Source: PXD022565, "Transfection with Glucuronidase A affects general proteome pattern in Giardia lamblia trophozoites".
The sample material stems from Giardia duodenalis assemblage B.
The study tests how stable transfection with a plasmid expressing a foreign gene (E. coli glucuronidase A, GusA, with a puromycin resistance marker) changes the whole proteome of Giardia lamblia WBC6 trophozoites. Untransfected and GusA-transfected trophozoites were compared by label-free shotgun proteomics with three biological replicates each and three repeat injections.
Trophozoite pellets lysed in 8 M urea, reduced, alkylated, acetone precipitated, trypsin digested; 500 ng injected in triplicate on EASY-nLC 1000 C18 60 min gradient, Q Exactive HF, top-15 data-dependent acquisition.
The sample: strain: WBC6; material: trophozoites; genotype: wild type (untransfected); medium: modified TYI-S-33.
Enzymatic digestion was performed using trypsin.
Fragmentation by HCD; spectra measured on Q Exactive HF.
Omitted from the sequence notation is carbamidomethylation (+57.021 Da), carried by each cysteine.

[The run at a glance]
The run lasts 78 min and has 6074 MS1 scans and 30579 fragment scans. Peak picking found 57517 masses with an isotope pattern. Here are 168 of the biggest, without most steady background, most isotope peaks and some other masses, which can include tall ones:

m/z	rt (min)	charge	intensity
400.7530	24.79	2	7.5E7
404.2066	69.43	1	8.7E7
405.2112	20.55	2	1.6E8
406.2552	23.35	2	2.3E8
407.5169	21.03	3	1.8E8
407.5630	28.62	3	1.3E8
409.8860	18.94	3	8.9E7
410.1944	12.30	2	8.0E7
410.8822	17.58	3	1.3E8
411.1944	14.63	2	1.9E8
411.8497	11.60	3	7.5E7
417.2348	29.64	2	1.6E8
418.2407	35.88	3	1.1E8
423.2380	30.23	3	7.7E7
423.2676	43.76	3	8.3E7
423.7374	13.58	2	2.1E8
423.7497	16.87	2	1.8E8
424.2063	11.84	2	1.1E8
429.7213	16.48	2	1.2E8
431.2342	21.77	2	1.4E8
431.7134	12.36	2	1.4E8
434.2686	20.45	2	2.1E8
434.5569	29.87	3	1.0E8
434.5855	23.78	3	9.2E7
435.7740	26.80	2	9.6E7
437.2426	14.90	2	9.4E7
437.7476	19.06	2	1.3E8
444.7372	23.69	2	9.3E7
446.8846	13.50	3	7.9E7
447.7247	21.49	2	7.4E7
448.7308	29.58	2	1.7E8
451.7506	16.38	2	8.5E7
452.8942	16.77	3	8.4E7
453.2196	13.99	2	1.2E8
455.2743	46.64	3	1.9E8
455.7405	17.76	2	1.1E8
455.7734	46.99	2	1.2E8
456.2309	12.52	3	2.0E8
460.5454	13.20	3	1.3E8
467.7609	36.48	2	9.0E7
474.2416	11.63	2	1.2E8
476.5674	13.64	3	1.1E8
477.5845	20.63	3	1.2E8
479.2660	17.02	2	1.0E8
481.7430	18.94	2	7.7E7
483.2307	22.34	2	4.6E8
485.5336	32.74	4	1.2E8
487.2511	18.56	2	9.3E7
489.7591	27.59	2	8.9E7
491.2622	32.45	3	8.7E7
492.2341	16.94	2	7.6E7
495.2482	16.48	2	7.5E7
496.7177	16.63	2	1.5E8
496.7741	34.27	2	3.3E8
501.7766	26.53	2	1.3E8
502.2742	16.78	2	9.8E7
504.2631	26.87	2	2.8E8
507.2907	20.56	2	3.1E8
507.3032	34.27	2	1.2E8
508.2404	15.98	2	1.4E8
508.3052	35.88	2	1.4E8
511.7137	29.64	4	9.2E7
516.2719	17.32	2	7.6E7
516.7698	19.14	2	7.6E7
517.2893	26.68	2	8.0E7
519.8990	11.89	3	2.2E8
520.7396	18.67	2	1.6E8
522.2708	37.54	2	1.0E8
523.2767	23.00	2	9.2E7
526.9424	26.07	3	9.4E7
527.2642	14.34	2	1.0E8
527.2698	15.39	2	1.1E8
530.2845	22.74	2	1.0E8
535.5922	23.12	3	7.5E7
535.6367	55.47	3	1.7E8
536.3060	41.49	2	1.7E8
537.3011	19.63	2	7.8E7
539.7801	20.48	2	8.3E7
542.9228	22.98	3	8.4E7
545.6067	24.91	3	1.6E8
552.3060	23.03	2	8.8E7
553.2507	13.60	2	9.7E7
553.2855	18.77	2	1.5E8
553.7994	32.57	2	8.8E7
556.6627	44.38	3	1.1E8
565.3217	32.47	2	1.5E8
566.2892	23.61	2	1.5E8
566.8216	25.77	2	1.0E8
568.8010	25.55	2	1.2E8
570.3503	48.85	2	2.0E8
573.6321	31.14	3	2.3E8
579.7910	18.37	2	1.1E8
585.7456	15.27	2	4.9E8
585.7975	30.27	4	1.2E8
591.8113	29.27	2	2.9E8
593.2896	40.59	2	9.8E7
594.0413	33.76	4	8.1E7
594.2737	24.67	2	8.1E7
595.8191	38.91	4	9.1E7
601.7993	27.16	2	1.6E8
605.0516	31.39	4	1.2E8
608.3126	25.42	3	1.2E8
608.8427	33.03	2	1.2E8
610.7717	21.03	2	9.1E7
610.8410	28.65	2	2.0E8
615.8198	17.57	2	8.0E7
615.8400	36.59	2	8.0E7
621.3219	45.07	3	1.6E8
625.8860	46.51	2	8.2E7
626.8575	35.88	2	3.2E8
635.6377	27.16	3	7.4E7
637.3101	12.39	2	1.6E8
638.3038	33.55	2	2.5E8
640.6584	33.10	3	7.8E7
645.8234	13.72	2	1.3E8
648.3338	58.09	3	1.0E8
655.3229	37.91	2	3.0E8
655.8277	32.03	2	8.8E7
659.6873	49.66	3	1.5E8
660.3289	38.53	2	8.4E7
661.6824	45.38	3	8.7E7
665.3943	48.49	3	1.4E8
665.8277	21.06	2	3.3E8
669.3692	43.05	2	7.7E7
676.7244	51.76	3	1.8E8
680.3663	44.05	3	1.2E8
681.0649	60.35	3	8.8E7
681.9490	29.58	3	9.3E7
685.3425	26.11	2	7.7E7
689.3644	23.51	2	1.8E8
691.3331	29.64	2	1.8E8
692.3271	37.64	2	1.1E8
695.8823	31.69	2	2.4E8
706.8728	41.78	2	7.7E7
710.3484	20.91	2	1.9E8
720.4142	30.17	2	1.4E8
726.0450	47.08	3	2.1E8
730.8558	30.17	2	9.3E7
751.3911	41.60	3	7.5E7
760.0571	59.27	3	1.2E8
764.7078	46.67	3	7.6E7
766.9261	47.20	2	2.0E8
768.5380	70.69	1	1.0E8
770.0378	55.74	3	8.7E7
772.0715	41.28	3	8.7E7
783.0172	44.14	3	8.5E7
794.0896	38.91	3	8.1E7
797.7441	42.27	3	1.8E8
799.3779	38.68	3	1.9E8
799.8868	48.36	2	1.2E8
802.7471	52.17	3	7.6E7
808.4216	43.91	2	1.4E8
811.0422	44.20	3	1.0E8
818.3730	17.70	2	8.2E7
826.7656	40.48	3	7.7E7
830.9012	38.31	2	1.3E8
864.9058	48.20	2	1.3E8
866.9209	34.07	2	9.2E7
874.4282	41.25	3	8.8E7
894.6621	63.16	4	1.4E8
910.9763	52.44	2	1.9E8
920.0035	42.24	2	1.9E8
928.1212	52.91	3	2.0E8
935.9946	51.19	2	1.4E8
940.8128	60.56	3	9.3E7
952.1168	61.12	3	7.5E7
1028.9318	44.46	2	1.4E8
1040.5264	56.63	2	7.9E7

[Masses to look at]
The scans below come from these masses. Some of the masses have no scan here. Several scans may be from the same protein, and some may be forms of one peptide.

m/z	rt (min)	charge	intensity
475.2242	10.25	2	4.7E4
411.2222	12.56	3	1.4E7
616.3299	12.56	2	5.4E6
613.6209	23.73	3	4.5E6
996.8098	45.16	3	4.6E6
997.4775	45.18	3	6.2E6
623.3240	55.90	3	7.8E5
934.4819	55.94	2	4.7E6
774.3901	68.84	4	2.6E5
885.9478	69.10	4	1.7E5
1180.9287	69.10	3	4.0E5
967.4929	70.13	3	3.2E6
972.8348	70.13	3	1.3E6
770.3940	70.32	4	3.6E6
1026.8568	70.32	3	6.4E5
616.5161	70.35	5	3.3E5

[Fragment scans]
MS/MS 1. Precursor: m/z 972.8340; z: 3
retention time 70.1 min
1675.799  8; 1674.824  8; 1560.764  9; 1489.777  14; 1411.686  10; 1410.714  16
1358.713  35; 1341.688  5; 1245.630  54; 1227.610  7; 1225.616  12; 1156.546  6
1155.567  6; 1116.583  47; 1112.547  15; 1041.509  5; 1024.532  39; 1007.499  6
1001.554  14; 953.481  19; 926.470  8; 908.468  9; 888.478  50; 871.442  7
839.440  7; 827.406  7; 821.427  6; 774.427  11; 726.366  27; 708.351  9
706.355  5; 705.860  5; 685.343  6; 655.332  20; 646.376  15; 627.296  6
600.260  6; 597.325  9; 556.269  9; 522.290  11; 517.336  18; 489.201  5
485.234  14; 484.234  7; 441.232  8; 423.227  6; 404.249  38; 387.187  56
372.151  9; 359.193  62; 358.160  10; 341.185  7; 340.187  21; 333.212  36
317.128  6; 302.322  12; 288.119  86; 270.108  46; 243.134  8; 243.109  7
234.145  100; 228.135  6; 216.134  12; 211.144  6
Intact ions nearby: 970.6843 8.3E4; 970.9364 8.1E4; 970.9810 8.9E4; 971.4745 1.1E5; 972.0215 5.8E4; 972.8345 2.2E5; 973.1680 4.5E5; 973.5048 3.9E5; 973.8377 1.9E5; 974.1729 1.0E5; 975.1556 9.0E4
Best match: ATDVPIETVDALNAM(+15.99)LEDINQELAVSK with an M+1 precursor (fairly high, 90%)
Protein: Axoneme-associated protein GASP-180 (QR46_2107, A0A132NUY5)
Labelled peaks:
211.14 internal PI
216.13 y2-H2O
228.14 internal LN
234.15 y2
243.11 internal NQ
243.13 internal IE
270.11 b3-H2O
288.12 b3
333.21 y3
340.19 internal PIE
358.16 internal LED
359.19 a4
372.15 internal NQE
387.19 b4
404.25 y4
441.23 internal PIET
484.23 b5
485.23 internal INQE
517.34 y5
597.33 b6
646.38 y6
655.33 internal PIETVD
708.35 b7-H2O
726.37 b7
774.43 y7
827.41 b8
871.44 y8-NH3
888.48 y8
908.47 b9-H2O
1001.55 y9
1041.51 b10
1112.55 b11
1116.58 y10
1225.62 b12
1227.61 y11-H2O
1245.63 y11
1341.69 y12-NH3
1358.71 y12
1410.71 b14

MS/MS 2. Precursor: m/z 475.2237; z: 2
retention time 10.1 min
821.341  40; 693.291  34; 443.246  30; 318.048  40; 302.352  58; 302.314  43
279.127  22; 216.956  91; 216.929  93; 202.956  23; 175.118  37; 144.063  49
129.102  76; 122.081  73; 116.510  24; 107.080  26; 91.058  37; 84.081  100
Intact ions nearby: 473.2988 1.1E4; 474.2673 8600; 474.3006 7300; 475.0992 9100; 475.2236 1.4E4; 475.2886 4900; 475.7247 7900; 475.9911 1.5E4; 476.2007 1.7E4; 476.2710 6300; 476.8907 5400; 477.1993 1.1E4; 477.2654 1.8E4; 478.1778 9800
Best match: KQEEMER (fairly high, 90%)
Protein: Axoneme-associated protein GASP-180 (QR46_2107, A0A132NUY5)
Labelled peaks:
84.08 imm. K-NH3
175.12 y1
693.29 y5
821.34 y6

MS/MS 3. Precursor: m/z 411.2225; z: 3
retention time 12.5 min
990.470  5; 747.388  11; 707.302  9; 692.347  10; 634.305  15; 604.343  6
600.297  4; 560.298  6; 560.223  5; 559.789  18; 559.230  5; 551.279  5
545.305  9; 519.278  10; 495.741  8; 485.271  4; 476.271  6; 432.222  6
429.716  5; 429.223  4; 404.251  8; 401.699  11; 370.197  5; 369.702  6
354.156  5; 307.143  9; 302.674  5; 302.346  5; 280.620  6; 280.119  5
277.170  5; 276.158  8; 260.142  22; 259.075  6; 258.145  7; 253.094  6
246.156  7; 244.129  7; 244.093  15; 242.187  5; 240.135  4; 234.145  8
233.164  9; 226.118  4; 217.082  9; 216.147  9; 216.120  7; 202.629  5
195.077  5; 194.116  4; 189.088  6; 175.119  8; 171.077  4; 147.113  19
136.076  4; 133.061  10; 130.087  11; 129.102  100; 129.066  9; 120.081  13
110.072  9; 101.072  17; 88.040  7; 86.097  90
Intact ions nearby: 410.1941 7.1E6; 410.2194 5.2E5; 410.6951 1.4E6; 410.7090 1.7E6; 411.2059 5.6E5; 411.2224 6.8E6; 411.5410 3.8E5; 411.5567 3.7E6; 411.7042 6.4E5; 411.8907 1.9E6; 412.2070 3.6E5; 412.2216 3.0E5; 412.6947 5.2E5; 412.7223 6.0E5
Best match: LKDQLDDKEK (high, 99%)
Protein: Axoneme-associated protein GASP-180 (QR46_2107, A0A132NUY5)
Labelled peaks:
86.10 imm. L/I
88.04 imm. D
101.07 imm. Q
129.10 y1-H2O
130.09 y1-NH3
147.11 y1
194.12 y3-NH3++
202.63 y3++
242.19 b2
258.15 y2-H2O
260.14 y4++
276.16 y2
404.25 y3
429.22 y7-H2O++
429.72 y7-NH3++
485.27 b4
495.74 y8++
519.28 y4
551.28 y9-NH3++
559.79 y9++
634.31 y5
747.39 y6
990.47 y8

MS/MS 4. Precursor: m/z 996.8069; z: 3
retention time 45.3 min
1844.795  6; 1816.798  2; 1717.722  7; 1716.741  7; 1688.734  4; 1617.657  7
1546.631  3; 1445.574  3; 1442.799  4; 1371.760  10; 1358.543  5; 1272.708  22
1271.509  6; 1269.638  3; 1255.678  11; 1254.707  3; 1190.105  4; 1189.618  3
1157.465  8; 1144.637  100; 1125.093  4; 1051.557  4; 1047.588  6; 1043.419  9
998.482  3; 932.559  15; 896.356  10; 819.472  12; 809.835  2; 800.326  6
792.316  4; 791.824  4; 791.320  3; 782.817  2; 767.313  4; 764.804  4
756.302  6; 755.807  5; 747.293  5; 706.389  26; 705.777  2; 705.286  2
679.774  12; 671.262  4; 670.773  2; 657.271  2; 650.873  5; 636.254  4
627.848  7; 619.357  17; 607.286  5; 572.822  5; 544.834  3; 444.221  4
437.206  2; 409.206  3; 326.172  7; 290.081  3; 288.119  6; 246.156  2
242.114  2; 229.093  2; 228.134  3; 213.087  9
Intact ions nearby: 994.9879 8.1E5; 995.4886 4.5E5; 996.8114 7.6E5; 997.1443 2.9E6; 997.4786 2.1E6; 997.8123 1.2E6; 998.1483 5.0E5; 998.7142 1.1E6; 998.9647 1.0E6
Best match: RTGEYCEFNNSSTAVQPDLLSPYLAR (high, 99%)
Labelled peaks:
213.09 internal PD
228.13 internal VQ
229.09 internal NN
246.16 y2
288.12 internal TGE
290.08 internal CE
326.17 internal PDL
444.22 b4
572.82 y10++
607.29 b5
619.36 y5
627.85 y11-H2O++
636.25 b10++
670.77 b11-H2O++
671.26 b11-NH3++
679.77 b11++
706.39 y6
764.80 b13-H2O++
767.31 b6
800.33 b14-H2O++
819.47 y7
896.36 b7
932.56 y8
1043.42 b8
1047.59 y9
1144.64 y10
1157.47 b9
1255.68 y11-NH3
1271.51 b10
1272.71 y11
1358.54 b11
1371.76 y12
1442.80 y13
1445.57 b12
1546.63 b13
1617.66 b14
1688.73 a15
1716.74 b15
1816.80 a16
1844.80 b16

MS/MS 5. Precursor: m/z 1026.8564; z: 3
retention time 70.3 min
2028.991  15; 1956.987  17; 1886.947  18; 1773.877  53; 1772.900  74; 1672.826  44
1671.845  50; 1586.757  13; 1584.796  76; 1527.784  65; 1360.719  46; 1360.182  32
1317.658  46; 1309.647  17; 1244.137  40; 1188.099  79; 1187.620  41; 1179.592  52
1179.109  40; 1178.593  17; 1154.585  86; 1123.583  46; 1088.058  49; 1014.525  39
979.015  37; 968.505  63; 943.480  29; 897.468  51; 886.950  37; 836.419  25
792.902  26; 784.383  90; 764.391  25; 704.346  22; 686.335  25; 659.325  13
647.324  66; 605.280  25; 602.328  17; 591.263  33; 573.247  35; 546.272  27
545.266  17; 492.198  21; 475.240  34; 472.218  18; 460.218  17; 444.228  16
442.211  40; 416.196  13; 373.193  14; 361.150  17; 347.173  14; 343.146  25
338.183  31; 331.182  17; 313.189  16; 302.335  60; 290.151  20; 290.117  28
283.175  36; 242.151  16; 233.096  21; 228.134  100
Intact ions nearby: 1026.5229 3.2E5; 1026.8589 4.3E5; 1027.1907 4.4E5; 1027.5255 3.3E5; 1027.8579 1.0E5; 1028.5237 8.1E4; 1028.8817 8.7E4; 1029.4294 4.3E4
Best match: VAGMTMIQAFAALTSGPLYWALHTAHYR with an M+1 precursor (high, 99%)
Labelled peaks:
228.13 b3
233.10 internal MT
242.15 internal IQ
290.12 internal GMT
290.15 internal AFA
313.19 internal IQA
338.18 y2
347.17 internal QAF
361.15 internal AGMT
373.19 internal MIQ
442.21 b5-H2O
444.23 internal MIQA
460.22 b5
475.24 y3
546.27 y4
573.25 b6-H2O
591.26 b6
647.32 y5
659.33 y10++
686.34 b7-H2O
704.35 b7
764.39 y12++
784.38 y6
792.90 y13++
836.42 y14++
886.95 y15++
897.47 y7
943.48 y16++
968.51 y8
979.02 y17++
1014.53 y18++
1088.06 y19++
1123.58 y20++
1154.59 y9
1178.59 y21-H2O++
1179.11 y21-NH3++
1187.62 y21++
1244.14 y22++
1309.65 y23++
1317.66 y10
1360.18 y24++
1527.78 y12
1584.80 y13
1671.85 y14
1772.90 y15
1956.99 y17

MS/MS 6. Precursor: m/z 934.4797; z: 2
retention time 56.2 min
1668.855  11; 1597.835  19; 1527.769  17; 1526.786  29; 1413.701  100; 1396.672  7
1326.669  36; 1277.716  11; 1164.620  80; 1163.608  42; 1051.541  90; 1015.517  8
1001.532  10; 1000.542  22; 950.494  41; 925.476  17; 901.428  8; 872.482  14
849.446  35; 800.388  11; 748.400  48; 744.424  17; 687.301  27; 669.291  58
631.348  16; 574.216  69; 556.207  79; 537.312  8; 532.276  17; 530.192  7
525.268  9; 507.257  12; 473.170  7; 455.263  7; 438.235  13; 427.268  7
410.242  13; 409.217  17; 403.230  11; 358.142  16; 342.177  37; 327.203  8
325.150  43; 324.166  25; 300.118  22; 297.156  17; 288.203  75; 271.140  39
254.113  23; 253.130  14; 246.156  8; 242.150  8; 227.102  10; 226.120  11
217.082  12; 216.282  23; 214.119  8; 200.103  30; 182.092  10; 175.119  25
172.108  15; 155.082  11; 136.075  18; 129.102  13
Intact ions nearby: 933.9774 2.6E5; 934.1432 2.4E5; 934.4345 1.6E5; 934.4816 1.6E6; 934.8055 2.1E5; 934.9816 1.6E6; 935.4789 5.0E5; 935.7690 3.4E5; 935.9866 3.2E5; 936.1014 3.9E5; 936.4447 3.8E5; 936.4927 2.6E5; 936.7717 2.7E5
Best match: QAAAISYYQQLVEDLR (high, 99%)
Protein: Axoneme-associated protein GASP-180 (QR46_2107, A0A132NUY5)
Labelled peaks:
136.08 imm. Y
172.11 a2
175.12 y1
182.09 b2-H2O
200.10 b2
214.12 internal AAA
242.15 internal QL
253.13 b3-H2O
254.11 b3-NH3
271.14 b3
288.20 y2
324.17 b4-H2O
325.15 b4-NH3
327.20 internal AAAI
342.18 b4
403.23 y3
427.27 a5
438.24 b5-NH3
455.26 b5
525.27 b6-NH3
532.28 y4
744.42 y6
872.48 y7
925.48 parent-H2O++
1000.54 y8
1163.61 y9
1326.67 y10
1396.67 y11-NH3
1413.70 y11
1526.79 y12
1597.84 y13
1668.86 y14

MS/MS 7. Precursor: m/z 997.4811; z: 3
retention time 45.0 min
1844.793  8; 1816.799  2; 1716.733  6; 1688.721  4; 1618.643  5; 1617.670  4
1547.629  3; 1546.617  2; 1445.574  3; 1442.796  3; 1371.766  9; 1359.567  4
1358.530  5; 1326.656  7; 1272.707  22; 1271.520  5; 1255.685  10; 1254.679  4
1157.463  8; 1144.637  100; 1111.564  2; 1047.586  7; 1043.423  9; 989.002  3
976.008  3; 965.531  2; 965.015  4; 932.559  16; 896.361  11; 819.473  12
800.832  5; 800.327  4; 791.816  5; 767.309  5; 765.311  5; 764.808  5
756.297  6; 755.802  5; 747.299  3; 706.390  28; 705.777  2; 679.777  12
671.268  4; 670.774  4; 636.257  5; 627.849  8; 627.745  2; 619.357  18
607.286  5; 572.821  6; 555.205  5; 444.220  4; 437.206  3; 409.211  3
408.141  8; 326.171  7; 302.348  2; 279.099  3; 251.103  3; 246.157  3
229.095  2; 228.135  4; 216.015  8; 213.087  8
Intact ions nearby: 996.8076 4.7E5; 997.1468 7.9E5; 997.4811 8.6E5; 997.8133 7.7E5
Best match: RTGEYCEFNNSSTAVQPDLLSPYLAR with an M+2 precursor (high, 99%)
Labelled peaks:
213.09 internal PD
228.14 internal VQ
229.10 internal NN
246.16 y2
326.17 internal PDL
444.22 b4
572.82 y10++
607.29 b5
619.36 y5
627.75 b10-NH3++
627.85 y11-H2O++
636.26 b10++
670.77 b11-H2O++
671.27 b11-NH3++
679.78 b11++
706.39 y6
764.81 b13-H2O++
765.31 b13-NH3++
767.31 b6
800.33 b14-H2O++
800.83 b14-NH3++
819.47 y7
896.36 b7
932.56 y8
1043.42 b8
1047.59 y9
1111.56 y20++
1144.64 y10
1157.46 b9
1254.68 y11-H2O
1255.69 y11-NH3
1271.52 b10
1272.71 y11
1358.53 b11
1371.77 y12
1442.80 y13
1445.57 b12
1546.62 b13
1547.63 b13 13C
1617.67 b14
1716.73 b15
1816.80 a16
1844.79 b16

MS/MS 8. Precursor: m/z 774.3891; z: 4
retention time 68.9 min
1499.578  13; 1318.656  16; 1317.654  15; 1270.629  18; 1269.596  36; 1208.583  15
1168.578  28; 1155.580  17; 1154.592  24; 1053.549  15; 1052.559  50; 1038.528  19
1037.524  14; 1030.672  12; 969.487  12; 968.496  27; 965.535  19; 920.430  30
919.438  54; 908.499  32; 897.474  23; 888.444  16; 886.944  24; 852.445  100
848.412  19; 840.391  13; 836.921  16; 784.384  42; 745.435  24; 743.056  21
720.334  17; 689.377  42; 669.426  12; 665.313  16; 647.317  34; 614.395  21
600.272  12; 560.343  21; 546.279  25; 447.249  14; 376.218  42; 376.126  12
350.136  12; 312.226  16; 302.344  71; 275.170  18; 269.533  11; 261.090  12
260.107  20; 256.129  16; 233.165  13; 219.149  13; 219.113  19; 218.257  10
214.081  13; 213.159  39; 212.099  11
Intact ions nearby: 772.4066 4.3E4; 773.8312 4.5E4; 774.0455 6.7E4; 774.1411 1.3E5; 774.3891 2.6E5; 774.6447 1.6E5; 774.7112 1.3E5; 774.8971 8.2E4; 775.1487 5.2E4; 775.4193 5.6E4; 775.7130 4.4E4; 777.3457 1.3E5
Best match: VAGMTM(+15.99)IQAFAALTSGPLYWALHTAHYR with an M+1 precursor (low, 45%); alternatively VAGM(+15.99)TMIQAFAALTSGPLYWALHTAHYR with an M+1 precursor (low, 40%)
The site of the modification is ambiguous.
Labelled peaks (first sequence):
260.11 internal AGM
546.28 y4
647.32 y5
720.33 b7
784.38 y6
848.41 b8
886.94 y15++
897.47 y7
919.44 b9
968.50 y8
1154.59 y9
1208.58 b12
1317.65 y10
1318.66 y10 13C

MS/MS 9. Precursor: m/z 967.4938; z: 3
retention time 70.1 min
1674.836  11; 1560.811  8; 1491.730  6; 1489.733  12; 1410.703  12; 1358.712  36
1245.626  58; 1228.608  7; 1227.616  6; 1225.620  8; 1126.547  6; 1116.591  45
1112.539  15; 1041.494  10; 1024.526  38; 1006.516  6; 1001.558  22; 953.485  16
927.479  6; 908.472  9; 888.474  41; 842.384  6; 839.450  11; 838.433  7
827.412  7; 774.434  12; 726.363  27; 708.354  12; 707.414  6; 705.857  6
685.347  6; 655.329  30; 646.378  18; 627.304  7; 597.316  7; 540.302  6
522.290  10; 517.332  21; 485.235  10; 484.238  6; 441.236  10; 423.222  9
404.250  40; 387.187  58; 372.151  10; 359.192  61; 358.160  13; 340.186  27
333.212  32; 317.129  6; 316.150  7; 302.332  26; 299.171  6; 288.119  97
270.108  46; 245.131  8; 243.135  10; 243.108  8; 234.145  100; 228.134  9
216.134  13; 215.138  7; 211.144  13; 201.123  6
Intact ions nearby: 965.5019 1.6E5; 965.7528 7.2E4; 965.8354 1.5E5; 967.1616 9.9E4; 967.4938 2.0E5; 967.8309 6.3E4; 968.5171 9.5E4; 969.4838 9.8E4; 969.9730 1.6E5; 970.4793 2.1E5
Best match: ATDVPIETVDALNAMLEDINQELAVSK with an M+1 precursor (high, 99%)
Protein: Axoneme-associated protein GASP-180 (QR46_2107, A0A132NUY5)
Labelled peaks:
201.12 internal TV
211.14 internal PI
215.14 internal IE-CO
216.13 y2-H2O
228.13 internal LN
234.15 y2
243.11 internal NQ
243.14 internal IE
245.13 internal ML
270.11 b3-H2O
288.12 b3
299.17 internal ALN
316.15 internal TDV
317.13 internal NAM
333.21 y3
340.19 internal PIE
358.16 internal LED
359.19 a4
372.15 internal NQE
387.19 b4
404.25 y4
441.24 internal PIET
484.24 b5
485.24 internal INQE
517.33 y5
540.30 internal PIETV
597.32 b6
646.38 y6
655.33 internal PIETVD
708.35 b7-H2O
726.36 b7
774.43 y7
827.41 b8
888.47 y8
908.47 b9-H2O
1001.56 y9
1041.49 b10
1112.54 b11
1116.59 y10
1225.62 b12
1227.62 y11-H2O
1228.61 y11-NH3
1245.63 y11
1358.71 y12
1410.70 b14
1489.73 y13
1560.81 y14
1674.84 y15

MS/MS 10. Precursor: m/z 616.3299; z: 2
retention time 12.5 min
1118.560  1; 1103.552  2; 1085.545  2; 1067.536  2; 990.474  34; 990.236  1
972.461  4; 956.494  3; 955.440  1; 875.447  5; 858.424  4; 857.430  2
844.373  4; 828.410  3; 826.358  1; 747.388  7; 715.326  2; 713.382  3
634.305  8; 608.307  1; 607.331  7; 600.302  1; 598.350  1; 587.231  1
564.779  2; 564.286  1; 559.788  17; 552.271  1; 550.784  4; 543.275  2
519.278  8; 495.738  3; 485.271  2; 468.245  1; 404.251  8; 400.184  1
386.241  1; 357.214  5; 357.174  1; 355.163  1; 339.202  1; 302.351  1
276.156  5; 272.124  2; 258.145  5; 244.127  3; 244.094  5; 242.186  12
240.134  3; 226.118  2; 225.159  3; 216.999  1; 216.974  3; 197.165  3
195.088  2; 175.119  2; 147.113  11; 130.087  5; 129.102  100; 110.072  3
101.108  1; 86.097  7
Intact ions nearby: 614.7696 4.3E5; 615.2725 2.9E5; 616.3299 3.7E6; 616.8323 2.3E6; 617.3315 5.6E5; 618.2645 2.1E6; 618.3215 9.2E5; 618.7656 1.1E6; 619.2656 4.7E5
The same neutral mass as scan 3, at another charge and at about the same time. Recurring here: that scan's y2, y3, y4, y5, y6, y8, y8++ and y9++.
Best match: LKDQLDDKEK (high, 99%)
Protein: Axoneme-associated protein GASP-180 (QR46_2107, A0A132NUY5)
Labelled peaks:
86.10 imm. L/I
101.11 imm. K
129.10 y1-H2O
130.09 y1-NH3
147.11 y1
225.16 b2-NH3
242.19 b2
244.09 internal DQ
244.13 internal KD
258.15 y2-H2O
276.16 y2
339.20 b3-H2O
357.21 b3
386.24 y3-H2O
404.25 y3
468.25 b4-NH3
485.27 b4
495.74 y8++
519.28 y4
543.28 b9++
550.78 y9-H2O++
559.79 y9++
598.35 b5
607.33 parent-H2O++
634.31 y5
713.38 b6
747.39 y6
828.41 b7
857.43 y7-H2O
858.42 y7-NH3
875.45 y7
972.46 y8-H2O
990.47 y8
1067.54 b9-H2O
1085.55 b9
1118.56 y9

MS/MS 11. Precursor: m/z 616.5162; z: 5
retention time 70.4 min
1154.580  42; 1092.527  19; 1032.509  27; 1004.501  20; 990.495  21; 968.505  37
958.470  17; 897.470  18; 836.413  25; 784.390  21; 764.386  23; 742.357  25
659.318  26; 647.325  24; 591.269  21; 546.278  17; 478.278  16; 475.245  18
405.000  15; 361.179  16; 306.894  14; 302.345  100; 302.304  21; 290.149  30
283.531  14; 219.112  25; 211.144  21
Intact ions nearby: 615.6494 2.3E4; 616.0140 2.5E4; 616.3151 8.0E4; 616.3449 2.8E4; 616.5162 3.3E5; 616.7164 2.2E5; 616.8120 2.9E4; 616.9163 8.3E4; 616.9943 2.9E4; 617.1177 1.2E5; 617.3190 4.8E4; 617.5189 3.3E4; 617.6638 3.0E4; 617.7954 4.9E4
Best match: VAGMTMIQAFAALTSGPLYWALHTAHYR with an M+1 precursor (fairly high, 90%)
Labelled peaks:
211.14 internal PL
219.11 internal AF
290.15 internal AFA
475.25 y3
546.28 y4
591.27 b6
647.33 y5
659.32 y10++
764.39 y12++
784.39 y6
836.41 y14++
897.47 y7
968.51 y8
1032.51 b10-H2O
1154.58 y9

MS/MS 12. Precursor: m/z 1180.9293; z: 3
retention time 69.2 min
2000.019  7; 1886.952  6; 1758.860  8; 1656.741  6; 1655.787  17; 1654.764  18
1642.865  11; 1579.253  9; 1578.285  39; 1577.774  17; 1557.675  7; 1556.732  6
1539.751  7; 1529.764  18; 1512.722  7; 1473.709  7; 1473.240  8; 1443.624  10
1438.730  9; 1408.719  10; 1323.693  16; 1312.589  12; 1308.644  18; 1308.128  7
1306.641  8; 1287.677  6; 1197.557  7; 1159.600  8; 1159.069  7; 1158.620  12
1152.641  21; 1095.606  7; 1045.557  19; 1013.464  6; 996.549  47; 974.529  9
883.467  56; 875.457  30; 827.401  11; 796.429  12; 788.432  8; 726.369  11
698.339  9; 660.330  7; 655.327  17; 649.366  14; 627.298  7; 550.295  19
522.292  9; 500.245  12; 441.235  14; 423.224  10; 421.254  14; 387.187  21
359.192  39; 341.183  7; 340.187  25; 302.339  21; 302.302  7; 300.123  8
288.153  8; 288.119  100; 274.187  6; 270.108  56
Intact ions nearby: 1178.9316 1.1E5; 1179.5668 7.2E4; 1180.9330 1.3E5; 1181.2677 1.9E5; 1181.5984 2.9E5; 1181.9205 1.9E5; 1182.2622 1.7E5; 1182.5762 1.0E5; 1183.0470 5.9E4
Best match: ATDVPIETVDALNAMLEDINQELAVSKQEVER (fairly high, 90%)
Protein: Axoneme-associated protein GASP-180 (QR46_2107, A0A132NUY5)
Labelled peaks:
270.11 b3-H2O
288.12 b3
340.19 internal PIE
359.19 a4
387.19 b4
441.24 internal PIET
655.33 internal PIETVD
660.33 y5
726.37 b7
788.43 y6
827.40 b8
875.46 y7
974.53 y8
1045.56 y9
1287.68 y11
1308.13 y23++
1529.76 y13
1577.77 y28++
1578.29 y28++ 13C
1642.87 y14
1886.95 y16
2000.02 y17

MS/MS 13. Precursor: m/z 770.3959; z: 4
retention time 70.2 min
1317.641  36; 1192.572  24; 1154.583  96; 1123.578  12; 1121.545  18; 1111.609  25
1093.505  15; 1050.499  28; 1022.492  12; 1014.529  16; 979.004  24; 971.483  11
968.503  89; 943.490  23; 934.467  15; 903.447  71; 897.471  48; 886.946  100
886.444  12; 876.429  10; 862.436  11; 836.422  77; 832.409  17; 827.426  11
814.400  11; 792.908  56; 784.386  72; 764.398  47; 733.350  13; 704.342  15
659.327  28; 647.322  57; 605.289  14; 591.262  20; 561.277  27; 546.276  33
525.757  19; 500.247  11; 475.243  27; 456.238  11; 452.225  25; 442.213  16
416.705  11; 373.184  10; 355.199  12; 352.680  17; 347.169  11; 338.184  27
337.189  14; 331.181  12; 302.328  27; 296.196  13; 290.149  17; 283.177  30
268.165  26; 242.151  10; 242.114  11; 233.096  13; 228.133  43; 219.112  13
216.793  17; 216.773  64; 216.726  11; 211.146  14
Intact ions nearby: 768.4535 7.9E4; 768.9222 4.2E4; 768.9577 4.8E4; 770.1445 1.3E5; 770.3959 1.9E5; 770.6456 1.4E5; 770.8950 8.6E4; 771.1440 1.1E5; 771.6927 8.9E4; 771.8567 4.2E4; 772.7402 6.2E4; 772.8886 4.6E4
Best match: VAGMTMIQAFAALTSGPLYWALHTAHYR with an M+1 precursor (high, 99%)
Labelled peaks:
219.11 internal AF
228.13 b3
233.10 internal MT
242.11 internal SGP
242.15 internal IQ
268.17 internal GPL
290.15 internal AFA
338.18 y2
347.17 internal QAF
355.20 internal SGPL
442.21 b5-H2O
475.24 y3
546.28 y4
591.26 b6
647.32 y5
659.33 y10++
704.34 b7
764.40 y12++
784.39 y6
792.91 y13++
814.40 b8-H2O
827.43 y14-H2O++
832.41 b8
836.42 y14++
886.95 y15++
897.47 y7
903.45 b9
934.47 y16-H2O++
943.49 y16++
968.50 y8
979.00 y17++
1014.53 y18++
1050.50 b10
1121.55 b11
1123.58 y20++
1154.58 y9
1192.57 b12
1317.64 y10

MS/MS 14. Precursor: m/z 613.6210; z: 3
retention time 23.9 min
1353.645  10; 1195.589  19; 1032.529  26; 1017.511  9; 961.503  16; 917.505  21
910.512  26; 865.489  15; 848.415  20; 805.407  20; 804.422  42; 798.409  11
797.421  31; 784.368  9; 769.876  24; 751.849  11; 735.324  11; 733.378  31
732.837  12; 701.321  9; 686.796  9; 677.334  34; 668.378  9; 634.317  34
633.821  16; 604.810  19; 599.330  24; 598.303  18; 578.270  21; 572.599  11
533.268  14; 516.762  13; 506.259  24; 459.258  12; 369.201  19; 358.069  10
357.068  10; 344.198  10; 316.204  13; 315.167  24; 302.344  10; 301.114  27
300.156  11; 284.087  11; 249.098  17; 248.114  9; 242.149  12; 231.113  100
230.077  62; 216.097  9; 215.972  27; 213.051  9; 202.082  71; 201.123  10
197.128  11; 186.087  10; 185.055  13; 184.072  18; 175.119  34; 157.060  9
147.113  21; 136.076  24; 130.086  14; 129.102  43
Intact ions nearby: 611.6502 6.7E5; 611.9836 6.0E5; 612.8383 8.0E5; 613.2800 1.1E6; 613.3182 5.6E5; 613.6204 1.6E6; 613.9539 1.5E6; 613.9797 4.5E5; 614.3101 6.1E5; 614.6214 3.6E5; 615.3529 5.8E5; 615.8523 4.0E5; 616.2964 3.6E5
Best match: NDAGQSAYDIAVQHGHR (high, 99%)
Labelled peaks:
136.08 imm. Y
175.12 y1
186.09 internal GQ
202.08 a2
213.05 b2-NH3
216.10 internal QS
230.08 b2
284.09 b3-NH3
300.16 internal DIA
301.11 b3
369.20 y3
459.26 y8++
506.26 y4
516.76 y9++
598.30 y10++
633.82 y11++
634.32 y5
677.33 y12++
733.38 y6
769.88 y14++
804.42 y7
805.41 y15++
917.51 y8
1032.53 y9
1195.59 y10
1353.65 y12

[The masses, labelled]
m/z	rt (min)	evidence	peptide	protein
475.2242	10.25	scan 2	KQEEMER	Axoneme-associated protein GASP-180 (A0A132NUY5)
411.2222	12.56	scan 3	LKDQLDDKEK	Axoneme-associated protein GASP-180 (A0A132NUY5)
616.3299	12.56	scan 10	LKDQLDDKEK	Axoneme-associated protein GASP-180 (A0A132NUY5)
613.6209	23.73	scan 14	NDAGQSAYDIAVQHGHR	-
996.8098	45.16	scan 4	RTGEYCEFNNSSTAVQPDLLSPYLAR	-
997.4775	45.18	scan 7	RTGEYCEFNNSSTAVQPDLLSPYLAR with an M+2 precursor	-
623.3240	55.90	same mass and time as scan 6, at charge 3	QAAAISYYQQLVEDLR	Axoneme-associated protein GASP-180 (A0A132NUY5)
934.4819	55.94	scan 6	QAAAISYYQQLVEDLR	Axoneme-associated protein GASP-180 (A0A132NUY5)
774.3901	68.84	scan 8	VAGMTM(+15.99)IQAFAALTSGPLYWALHTAHYR with an M+1 precursor (site uncertain)	-
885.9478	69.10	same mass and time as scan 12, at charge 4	ATDVPIETVDALNAMLEDINQELAVSKQEVER	Axoneme-associated protein GASP-180 (A0A132NUY5)
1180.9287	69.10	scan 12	ATDVPIETVDALNAMLEDINQELAVSKQEVER	Axoneme-associated protein GASP-180 (A0A132NUY5)
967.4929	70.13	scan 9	ATDVPIETVDALNAMLEDINQELAVSK with an M+1 precursor	Axoneme-associated protein GASP-180 (A0A132NUY5)
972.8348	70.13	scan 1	ATDVPIETVDALNAM(+15.99)LEDINQELAVSK with an M+1 precursor	Axoneme-associated protein GASP-180 (A0A132NUY5)
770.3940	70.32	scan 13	VAGMTMIQAFAALTSGPLYWALHTAHYR with an M+1 precursor	-
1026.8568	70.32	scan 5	VAGMTMIQAFAALTSGPLYWALHTAHYR with an M+1 precursor	-
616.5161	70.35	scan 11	VAGMTMIQAFAALTSGPLYWALHTAHYR with an M+1 precursor	-

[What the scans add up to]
- Scans 1, 2, 3, 6, 9, 10 and 12: 5 peptides of Axoneme-associated protein GASP-180 (QR46_2107, A0A132NUY5). These scans cover residues 893-934 and 1001-1023 of its 1039 residues.